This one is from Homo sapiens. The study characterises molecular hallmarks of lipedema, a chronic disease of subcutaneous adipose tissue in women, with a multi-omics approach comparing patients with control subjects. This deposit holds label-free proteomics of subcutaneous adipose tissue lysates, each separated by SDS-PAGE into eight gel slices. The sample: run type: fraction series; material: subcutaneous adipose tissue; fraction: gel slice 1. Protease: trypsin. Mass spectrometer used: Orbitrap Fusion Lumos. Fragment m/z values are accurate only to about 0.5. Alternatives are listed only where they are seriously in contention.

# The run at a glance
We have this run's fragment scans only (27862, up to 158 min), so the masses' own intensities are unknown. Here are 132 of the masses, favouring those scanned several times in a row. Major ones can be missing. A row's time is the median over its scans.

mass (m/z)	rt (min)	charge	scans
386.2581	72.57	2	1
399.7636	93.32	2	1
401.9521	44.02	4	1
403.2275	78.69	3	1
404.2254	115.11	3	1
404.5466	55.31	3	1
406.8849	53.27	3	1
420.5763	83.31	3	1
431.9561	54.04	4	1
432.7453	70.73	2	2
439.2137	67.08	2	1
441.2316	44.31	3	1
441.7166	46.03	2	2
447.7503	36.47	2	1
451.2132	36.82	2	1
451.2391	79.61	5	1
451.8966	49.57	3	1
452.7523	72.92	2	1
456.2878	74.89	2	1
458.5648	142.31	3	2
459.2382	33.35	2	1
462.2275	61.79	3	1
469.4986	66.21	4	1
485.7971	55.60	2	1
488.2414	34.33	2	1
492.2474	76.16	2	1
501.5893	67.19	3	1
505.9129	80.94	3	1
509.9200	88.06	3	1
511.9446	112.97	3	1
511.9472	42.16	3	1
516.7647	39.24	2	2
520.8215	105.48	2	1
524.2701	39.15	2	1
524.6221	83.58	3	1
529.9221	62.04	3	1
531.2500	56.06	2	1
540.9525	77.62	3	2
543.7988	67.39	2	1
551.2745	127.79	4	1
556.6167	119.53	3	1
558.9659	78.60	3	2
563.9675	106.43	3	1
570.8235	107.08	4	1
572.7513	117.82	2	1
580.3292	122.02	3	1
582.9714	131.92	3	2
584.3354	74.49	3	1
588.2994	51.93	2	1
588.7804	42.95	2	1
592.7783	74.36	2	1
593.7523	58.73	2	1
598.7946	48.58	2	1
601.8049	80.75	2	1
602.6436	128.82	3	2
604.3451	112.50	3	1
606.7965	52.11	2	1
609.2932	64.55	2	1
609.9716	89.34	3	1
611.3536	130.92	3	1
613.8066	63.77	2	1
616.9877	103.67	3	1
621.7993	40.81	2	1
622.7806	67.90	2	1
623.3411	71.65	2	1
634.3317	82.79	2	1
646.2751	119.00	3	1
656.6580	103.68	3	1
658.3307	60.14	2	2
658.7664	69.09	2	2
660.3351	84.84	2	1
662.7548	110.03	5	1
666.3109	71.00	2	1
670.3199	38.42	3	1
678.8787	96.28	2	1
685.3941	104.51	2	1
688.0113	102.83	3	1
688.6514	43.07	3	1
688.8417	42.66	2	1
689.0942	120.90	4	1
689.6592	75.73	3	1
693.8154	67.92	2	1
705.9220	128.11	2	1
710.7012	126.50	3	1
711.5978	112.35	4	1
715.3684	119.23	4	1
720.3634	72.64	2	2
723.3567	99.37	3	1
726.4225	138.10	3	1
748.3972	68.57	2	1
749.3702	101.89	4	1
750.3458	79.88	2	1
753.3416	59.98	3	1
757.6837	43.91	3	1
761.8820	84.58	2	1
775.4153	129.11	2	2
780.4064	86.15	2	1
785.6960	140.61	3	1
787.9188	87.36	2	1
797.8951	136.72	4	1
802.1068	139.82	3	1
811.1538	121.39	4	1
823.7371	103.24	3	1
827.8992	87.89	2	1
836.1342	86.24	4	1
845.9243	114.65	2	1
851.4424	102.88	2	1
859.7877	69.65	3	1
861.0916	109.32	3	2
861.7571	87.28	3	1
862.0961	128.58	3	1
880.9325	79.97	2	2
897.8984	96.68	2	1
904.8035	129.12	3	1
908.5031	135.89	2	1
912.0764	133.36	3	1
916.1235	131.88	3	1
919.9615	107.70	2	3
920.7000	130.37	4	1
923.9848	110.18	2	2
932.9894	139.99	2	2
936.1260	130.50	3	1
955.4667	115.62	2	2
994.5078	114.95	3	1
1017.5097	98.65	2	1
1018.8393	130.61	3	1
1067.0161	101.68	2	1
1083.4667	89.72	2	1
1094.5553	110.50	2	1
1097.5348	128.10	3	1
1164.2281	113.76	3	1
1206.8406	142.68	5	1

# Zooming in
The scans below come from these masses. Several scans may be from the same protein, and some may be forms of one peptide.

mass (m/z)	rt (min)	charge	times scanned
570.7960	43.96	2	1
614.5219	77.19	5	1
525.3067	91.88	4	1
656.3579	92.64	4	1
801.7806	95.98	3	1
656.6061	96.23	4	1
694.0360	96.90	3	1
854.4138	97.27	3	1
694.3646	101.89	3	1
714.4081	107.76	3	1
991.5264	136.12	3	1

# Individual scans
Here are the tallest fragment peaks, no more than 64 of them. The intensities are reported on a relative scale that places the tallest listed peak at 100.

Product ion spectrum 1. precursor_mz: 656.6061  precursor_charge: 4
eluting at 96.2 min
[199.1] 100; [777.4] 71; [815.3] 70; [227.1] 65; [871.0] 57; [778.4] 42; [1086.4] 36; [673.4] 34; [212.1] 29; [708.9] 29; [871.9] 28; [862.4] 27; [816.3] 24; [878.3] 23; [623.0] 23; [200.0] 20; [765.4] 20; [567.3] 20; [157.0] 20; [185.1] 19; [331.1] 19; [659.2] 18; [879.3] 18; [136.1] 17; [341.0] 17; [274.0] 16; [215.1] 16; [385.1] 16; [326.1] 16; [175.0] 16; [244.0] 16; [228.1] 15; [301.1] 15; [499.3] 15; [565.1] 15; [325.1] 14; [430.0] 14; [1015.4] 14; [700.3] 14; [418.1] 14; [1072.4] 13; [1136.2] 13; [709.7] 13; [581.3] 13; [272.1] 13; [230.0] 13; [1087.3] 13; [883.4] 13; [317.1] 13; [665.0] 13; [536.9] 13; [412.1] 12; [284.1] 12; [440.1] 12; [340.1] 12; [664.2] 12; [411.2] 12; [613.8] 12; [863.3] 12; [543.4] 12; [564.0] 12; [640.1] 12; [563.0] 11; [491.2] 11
Assignments: 157.0 [y1-H2O]; 175.0 [y1]; 199.1 [a2]; 227.1 [b2]; 317.1 [y3]; 340.1 [b3]; 412.1 [y4-H2O]; 430.0 [y4]; 536.9 [y10^2]; 567.3 [y5]; 623.0 [y12^2]; 640.1 [b12^2]; 673.4 [y13^2]; 708.9 [y14^2]; 765.4 [y15^2]; 777.4 [y7]; 778.4 [y7+i]; 871.0 [y17^2]; 878.3 [y8]; 883.4 [b8]; 1015.4 [y9]; 1072.4 [y10]
Candidate: LLLEN[+0.9840]NANPNLATTAGHTPLHIAAR (0.35); else LLLENN[+0.9840]ANPNLATTAGHTPLHIAAR (0.30); else LLLENNAN[+0.9840]PNLATTAGHTPLHIAAR (0.30)
The fragments leave the site open.
From: Ankyrin-1 (ANK1, P16157)

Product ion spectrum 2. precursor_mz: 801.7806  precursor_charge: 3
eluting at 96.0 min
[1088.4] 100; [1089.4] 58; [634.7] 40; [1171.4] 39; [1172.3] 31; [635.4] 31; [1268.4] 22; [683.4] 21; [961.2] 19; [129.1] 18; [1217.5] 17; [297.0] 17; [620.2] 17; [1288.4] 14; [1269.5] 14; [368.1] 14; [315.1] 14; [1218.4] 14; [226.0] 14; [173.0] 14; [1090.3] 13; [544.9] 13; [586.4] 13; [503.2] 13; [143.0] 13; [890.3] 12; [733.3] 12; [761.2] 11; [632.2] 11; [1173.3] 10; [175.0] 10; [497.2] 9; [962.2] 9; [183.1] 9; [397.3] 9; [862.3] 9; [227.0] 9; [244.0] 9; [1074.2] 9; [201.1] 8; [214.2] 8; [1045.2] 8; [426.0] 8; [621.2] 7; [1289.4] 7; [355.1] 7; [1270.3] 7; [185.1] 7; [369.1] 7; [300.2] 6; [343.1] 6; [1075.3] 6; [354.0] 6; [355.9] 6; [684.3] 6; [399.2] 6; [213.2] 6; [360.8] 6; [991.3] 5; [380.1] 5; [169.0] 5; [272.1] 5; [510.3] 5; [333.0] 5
Assignments: 175.0 [y1]; 185.1 [a2]; 213.2 [b2]; 244.0 [y2-H2O]; 315.1 [y3-H2O]; 333.0 [y3]; 503.2 [y5]; 586.4 [y11^2]; 632.2 [y6]; 634.7 [y12^2]; 683.4 [y13^2]; 761.2 [y7]; 890.3 [y8]; 961.2 [y9]; 962.2 [y9+i]; 1074.2 [y10]; 1075.3 [y10+i]; 1171.4 [y11]; 1172.3 [y11+i]; 1268.4 [y12]; 1269.5 [y12+i]
Candidate: LVKPQK[+43.0058]LSTPPPLAEEEGLASR (0.50); else LVK[+43.0058]PQKLSTPPPLAEEEGLASR (0.30); else [+43.0058]-LVKPQKLSTPPPLAEEEGLASR (0.05)
The fragments leave the site open.
From: Ankyrin-1 (ANK1, P16157)

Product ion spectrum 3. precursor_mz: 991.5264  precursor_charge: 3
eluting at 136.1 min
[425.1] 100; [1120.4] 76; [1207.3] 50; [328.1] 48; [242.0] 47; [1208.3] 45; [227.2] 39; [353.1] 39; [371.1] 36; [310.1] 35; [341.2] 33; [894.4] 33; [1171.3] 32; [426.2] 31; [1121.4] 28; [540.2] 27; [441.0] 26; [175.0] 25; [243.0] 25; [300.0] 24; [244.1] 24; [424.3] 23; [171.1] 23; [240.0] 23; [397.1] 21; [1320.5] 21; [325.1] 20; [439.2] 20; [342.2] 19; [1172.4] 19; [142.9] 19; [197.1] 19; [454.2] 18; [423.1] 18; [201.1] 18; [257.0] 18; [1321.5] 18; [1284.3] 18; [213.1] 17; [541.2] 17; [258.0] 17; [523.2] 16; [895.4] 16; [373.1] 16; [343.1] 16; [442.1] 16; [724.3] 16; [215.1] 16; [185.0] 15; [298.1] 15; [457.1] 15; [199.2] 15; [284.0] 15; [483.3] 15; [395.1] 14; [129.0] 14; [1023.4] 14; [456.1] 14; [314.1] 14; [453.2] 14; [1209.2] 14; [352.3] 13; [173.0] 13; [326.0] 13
Assignments: 129.0 [b2]; 175.0 [y1]; 213.1 [y3^2]; 242.0 [b3]; 353.1 [b4-H2O]; 371.1 [b4]; 425.1 [y3]; 426.2 [y3+i]; 523.2 [b6-H2O or y4-NH3]; 540.2 [y4]; 724.3 [y6]; 894.4 [y8]; 895.4 [y8+i]; 1023.4 [y9]; 1120.4 [y10]; 1121.4 [y10+i]
Candidate: AGLELGAEPETIVN[+0.9840]SGLISPEGLAIDHIR (0.40)
From: Nidogen-2 (NID2, Q14112), if the peptide is right

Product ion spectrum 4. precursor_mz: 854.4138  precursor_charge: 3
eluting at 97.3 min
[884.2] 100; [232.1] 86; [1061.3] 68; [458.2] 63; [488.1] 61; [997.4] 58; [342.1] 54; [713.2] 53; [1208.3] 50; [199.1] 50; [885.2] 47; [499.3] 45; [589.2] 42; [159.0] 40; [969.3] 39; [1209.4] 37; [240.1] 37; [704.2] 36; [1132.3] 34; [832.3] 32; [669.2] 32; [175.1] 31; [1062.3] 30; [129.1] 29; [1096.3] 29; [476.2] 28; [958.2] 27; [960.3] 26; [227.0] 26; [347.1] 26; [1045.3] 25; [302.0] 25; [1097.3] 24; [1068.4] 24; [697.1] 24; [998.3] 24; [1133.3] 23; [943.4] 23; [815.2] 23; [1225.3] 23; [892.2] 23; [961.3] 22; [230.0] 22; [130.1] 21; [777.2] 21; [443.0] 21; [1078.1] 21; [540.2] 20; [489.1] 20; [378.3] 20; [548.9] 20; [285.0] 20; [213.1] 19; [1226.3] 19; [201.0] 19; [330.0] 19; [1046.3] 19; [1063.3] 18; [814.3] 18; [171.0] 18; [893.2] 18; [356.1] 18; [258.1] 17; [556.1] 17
Assignments: 175.1 [y1]; 232.1 [y2]; 330.0 [y3-NH3]; 347.1 [y3]; 458.2 [b4]; 476.2 [y4]; 499.3 [b10^2]; 540.2 [b11-NH3^2 or b11-H2O^2]; 548.9 [b11^2]; 589.2 [y5]; 669.2 [b7]; 704.2 [y6]; 814.3 [y7-H2O]; 832.3 [y7]; 884.2 [b9]; 885.2 [b9+i]; 960.3 [y8]; 997.4 [b10]; 998.3 [b10+i]; 1061.3 [y9]; 1062.3 [y9+i]; 1096.3 [b11]; 1097.3 [b11+i]; 1208.3 [y10]; 1209.4 [y10+i]
Candidate: ARTEPGGSQLVEQFTQQDLEDGR (0.99)
From: Chondroitin sulfate proteoglycan 4 (CSPG4, Q6UVK1)

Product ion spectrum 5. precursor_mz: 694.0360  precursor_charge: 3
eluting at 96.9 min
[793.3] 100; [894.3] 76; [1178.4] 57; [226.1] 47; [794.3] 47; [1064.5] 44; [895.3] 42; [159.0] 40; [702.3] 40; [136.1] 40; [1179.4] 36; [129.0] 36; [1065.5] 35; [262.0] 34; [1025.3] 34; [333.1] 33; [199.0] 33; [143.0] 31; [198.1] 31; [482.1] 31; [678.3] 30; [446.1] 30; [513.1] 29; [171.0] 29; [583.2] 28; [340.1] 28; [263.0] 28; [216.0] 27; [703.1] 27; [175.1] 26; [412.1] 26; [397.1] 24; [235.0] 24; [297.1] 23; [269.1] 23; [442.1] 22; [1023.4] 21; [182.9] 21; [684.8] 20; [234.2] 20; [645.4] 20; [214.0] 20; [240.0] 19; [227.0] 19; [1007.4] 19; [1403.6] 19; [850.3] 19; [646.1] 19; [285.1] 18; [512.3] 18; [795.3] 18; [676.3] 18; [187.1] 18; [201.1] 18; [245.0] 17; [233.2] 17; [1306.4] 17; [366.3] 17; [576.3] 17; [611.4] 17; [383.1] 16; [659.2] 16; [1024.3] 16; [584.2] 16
Assignments: 129.0 [b2]; 175.1 [y1]; 216.0 [b3]; 245.0 [y2-NH3]; 262.0 [y2]; 297.1 [b4-H2O]; 333.1 [y3]; 397.1 [y7^2]; 412.1 [b5-NH3]; 446.1 [y4]; 576.3 [b6]; 583.2 [y5]; 659.2 [b7-H2O]; 678.3 [y6-H2O]; 702.3 [y13^2]; 793.3 [y7]; 794.3 [y7+i]; 894.3 [y8]; 895.3 [y8+i]; 1007.4 [y9]; 1064.5 [y10]; 1065.5 [y10+i]; 1178.4 [y11]; 1179.4 [y11+i]; 1306.4 [y12]; 1403.6 [y13]
Candidate: GASVNFTPQNGITPLHIASR (0.99)
From: Ankyrin-1 (ANK1, P16157)

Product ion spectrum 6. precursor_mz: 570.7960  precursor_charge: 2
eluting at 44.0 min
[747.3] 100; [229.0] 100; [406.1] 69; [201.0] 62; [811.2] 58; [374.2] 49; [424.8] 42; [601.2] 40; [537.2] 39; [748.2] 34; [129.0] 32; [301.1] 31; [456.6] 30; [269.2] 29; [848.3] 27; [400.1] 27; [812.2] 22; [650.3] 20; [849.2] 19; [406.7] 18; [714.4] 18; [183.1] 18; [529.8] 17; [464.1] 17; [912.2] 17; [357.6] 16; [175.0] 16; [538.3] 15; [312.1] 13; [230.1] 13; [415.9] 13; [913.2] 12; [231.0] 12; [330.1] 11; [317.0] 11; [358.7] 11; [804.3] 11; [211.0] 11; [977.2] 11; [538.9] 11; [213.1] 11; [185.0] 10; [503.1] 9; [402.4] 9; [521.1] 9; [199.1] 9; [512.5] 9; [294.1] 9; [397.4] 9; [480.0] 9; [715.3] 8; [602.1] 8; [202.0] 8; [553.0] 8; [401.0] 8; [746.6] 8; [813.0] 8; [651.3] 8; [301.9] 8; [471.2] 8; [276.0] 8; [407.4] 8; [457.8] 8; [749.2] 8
Assignments: 175.0 [y1]; 201.0 [a2]; 211.0 [b2-H2O]; 229.0 [b2]; 301.1 [y5^2]; 312.1 [b3-H2O]; 317.0 [y3]; 330.1 [b3]; 357.6 [y6^2]; 406.1 [y7^2]; 456.6 [y8^2]; 464.1 [y4]; 521.1 [y9^2]; 601.2 [y5]; 602.1 [y5+i]; 714.4 [y6]; 715.3 [y6+i]; 811.2 [y7]; 812.2 [y7+i]; 912.2 [y8]; 913.2 [y8+i]
Candidate: VETPLHM[+15.9949]AAR (0.99)
From: Ankyrin-1 (ANK1, P16157)

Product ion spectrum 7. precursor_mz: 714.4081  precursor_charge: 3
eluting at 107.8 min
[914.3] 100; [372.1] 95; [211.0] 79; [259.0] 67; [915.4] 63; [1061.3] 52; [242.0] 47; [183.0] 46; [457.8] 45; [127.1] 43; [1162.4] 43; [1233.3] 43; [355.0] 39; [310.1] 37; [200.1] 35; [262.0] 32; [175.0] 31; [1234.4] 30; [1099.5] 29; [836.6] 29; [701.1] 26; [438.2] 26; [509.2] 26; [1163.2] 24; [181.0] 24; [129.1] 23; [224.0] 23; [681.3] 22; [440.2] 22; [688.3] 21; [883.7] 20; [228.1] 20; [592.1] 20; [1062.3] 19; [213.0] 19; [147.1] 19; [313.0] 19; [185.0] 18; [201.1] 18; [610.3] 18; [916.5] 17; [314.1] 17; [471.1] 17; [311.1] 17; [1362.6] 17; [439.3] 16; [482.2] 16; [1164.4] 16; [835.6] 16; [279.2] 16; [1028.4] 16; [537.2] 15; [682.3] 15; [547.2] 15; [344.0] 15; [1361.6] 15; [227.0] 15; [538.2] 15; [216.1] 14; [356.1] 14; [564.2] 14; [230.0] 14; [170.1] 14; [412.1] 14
Assignments: 175.0 [y1]; 242.0 [b2-NH3]; 259.0 [b2]; 344.0 [a3]; 355.0 [b3-NH3 or y9^3]; 372.1 [b3]; 412.1 [y11^3]; 457.8 [y8^2]; 471.1 [b4]; 681.3 [b6 or y12^2]; 688.3 [y6]; 914.3 [y8]; 915.4 [y8+i]; 1061.3 [y9]; 1062.3 [y9+i]; 1162.4 [y10]; 1163.2 [y10+i]; 1233.3 [y11]; 1234.4 [y11+i]; 1361.6 [y12]
Candidate: SK[+43.0058]LVPLVQATFPENAVTKR (0.75); else [+43.0058]-SKLVPLVQATFPENAVTKR (0.10)
The fragments leave the site open.
From: Ankyrin-1 (ANK1, P16157)

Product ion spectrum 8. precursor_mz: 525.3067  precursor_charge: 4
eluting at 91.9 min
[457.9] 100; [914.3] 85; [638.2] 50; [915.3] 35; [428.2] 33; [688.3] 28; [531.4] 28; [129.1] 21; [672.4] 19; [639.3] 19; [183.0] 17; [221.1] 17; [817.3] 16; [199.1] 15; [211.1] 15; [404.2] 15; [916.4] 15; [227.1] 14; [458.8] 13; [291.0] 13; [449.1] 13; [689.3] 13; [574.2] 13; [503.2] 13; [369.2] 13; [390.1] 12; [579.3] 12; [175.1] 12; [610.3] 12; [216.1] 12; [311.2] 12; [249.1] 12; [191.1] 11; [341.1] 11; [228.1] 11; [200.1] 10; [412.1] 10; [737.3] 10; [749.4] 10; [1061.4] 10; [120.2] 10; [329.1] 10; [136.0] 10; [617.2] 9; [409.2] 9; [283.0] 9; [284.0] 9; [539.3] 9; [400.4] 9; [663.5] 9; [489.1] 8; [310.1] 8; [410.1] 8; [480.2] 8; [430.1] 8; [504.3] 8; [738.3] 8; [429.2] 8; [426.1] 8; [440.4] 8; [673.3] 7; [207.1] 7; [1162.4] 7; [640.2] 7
Assignments: 175.1 [y1]; 216.1 [b2]; 329.1 [b3]; 369.2 [b7^2]; 404.2 [y3]; 409.2 [y7^2]; 412.1 [y11^3]; 428.2 [b4]; 429.2 [b4+i]; 457.9 [y8^2]; 503.2 [y4]; 531.4 [y9^2]; 574.2 [y5]; 610.3 [a6]; 617.2 [y11^2]; 638.2 [b6]; 639.3 [b6+i]; 672.4 [y12-H2O^2]; 688.3 [y6]; 689.3 [y6+i]; 737.3 [b7]; 817.3 [y7]; 914.3 [y8]; 915.3 [y8+i]; 1061.4 [y9]; 1162.4 [y10]
Candidate: SKLVPLVQATFPENAVTKR (0.99)
From: Ankyrin-1 (ANK1, P16157)

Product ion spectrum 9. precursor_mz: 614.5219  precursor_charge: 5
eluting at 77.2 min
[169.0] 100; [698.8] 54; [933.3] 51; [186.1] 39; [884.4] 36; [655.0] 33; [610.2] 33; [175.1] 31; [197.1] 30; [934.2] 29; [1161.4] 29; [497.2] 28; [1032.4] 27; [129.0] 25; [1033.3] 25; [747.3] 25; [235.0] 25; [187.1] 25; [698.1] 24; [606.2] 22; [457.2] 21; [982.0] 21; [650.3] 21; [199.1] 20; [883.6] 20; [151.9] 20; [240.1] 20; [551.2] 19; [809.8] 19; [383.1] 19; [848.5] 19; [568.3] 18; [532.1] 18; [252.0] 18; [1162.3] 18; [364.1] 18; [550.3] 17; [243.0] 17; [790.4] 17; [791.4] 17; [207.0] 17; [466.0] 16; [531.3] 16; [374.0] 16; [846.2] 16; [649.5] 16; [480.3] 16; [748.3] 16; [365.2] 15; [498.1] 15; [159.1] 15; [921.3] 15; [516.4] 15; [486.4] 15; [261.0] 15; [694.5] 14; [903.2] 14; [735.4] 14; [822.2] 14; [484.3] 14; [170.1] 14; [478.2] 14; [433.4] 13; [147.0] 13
Assignments: 169.0 [b2-NH3]; 175.1 [y1]; 186.1 [b2]; 243.0 [b3]; 383.1 [y3]; 497.2 [y4]; 610.2 [y5]; 655.0 [y18^3]; 698.8 [y12^2]; 747.3 [y6]; 748.3 [y6+i]; 846.2 [y7]; 848.5 [y15^2]; 884.4 [y16^2]; 933.3 [y8 or y17^2]; 982.0 [y18^2]; 1032.4 [y9]; 1161.4 [y10 or b23^2]
Candidate: GQGTVLLHNSVPVADGQPHEVSVHINAHR (0.99)
From: Chondroitin sulfate proteoglycan 4 (CSPG4, Q6UVK1)

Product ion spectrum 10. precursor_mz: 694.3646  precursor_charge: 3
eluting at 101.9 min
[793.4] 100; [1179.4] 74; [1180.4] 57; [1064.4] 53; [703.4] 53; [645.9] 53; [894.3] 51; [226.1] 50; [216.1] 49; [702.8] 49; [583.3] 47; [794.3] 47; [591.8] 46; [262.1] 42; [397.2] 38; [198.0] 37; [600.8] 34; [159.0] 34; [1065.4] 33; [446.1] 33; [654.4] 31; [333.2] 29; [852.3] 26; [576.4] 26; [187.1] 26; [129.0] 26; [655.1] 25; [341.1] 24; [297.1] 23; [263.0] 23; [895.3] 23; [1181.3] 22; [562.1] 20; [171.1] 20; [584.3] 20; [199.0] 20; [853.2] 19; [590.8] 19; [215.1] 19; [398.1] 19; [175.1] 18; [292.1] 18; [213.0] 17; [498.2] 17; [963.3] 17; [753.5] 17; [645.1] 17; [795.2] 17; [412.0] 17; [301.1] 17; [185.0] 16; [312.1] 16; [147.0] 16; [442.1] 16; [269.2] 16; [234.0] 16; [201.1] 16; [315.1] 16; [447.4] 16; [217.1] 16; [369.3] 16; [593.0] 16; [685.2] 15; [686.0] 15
Against scan 5, this peptide measures about 0.99 Da heavier. The peaks in common include that scan's y2, y3, y4, y5, y7, y7^2, y8 and y10.
Assignments: 129.0 [b2]; 175.1 [y1]; 198.0 [b3-H2O]; 216.1 [b3]; 262.1 [y2]; 292.1 [y5^2]; 297.1 [b4-H2O]; 315.1 [b4]; 333.2 [y3]; 397.2 [y7^2]; 412.0 [b5-NH3]; 446.1 [y4]; 583.3 [y5]; 584.3 [y5+i]; 590.8 [y11^2]; 645.1 [b13^2]; 654.4 [y12^2]; 703.4 [y13^2]; 753.5 [y14^2]; 793.4 [y7]; 794.3 [y7+i]; 894.3 [y8]; 895.3 [y8+i]; 1064.4 [y10]; 1065.4 [y10+i]; 1179.4 [y11]; 1180.4 [y11+i]
Candidate: GASVNFTPQN[+0.9840]GITPLHIASR (0.90)
From: Ankyrin-1 (ANK1, P16157)

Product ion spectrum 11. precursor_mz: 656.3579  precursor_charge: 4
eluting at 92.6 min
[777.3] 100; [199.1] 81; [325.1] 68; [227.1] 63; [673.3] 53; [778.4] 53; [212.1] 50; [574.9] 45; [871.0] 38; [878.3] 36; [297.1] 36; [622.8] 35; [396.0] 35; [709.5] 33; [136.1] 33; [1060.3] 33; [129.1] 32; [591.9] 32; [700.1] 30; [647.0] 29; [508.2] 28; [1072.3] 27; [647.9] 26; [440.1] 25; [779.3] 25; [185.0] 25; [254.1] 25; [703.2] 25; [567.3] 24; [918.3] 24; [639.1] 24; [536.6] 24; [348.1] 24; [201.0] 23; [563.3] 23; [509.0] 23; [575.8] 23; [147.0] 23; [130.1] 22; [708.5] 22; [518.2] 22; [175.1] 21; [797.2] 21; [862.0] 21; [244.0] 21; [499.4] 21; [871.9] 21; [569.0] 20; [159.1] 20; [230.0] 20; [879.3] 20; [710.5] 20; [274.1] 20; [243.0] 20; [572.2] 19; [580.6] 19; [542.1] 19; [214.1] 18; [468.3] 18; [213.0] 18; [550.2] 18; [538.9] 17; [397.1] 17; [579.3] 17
Assignments: 159.1 [y3^2]; 175.1 [y1]; 199.1 [a2]; 227.1 [b2]; 508.2 [y9^2]; 550.2 [y5-NH3]; 567.3 [y5]; 572.2 [y11^2]; 622.8 [y12^2]; 639.1 [b12^2]; 673.3 [y13^2]; 777.3 [y7]; 778.4 [y7+i]; 871.0 [y17^2]; 878.3 [y8]; 879.3 [y8+i]; 1072.3 [y10]
Candidate: LLLENNANPNLATTAGHTPLHIAAR (0.99)
From: Ankyrin-1 (ANK1, P16157)

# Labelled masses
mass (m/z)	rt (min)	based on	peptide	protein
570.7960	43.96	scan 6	VETPLHM[+15.9949]AAR	ANK1
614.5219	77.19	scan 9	GQGTVLLHNSVPVADGQPHEVSVHINAHR	CSPG4
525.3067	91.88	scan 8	SKLVPLVQATFPENAVTKR	ANK1
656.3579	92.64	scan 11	LLLENNANPNLATTAGHTPLHIAAR	ANK1
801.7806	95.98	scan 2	LVKPQK[+43.0058]LSTPPPLAEEEGLASR (site uncertain)	ANK1
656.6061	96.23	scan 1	LLLEN[+0.9840]NANPNLATTAGHTPLHIAAR (site uncertain)	ANK1
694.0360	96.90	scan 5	GASVNFTPQNGITPLHIASR	ANK1
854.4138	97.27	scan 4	ARTEPGGSQLVEQFTQQDLEDGR	CSPG4
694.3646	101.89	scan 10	GASVNFTPQN[+0.9840]GITPLHIASR	ANK1
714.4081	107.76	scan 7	SK[+43.0058]LVPLVQATFPENAVTKR (site uncertain)	ANK1
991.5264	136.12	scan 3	AGLELGAEPETIVN[+0.9840]SGLISPEGLAIDHIR (only a guess)	NID2, if the peptide is right

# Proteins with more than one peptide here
- Scans 1, 2, 5, 6, 7, 8, 10 and 11: 5 peptides of Ankyrin-1 (ANK1, P16157). These scans cover residues 229-248, 437-446, 488-512, 953-974 and 1085-1103 of its 1881 residues.
- Scans 4 and 9: 2 peptides of Chondroitin sulfate proteoglycan 4 (CSPG4, Q6UVK1). These scans cover residues 267-295 and 2100-2122 of its 2322 residues.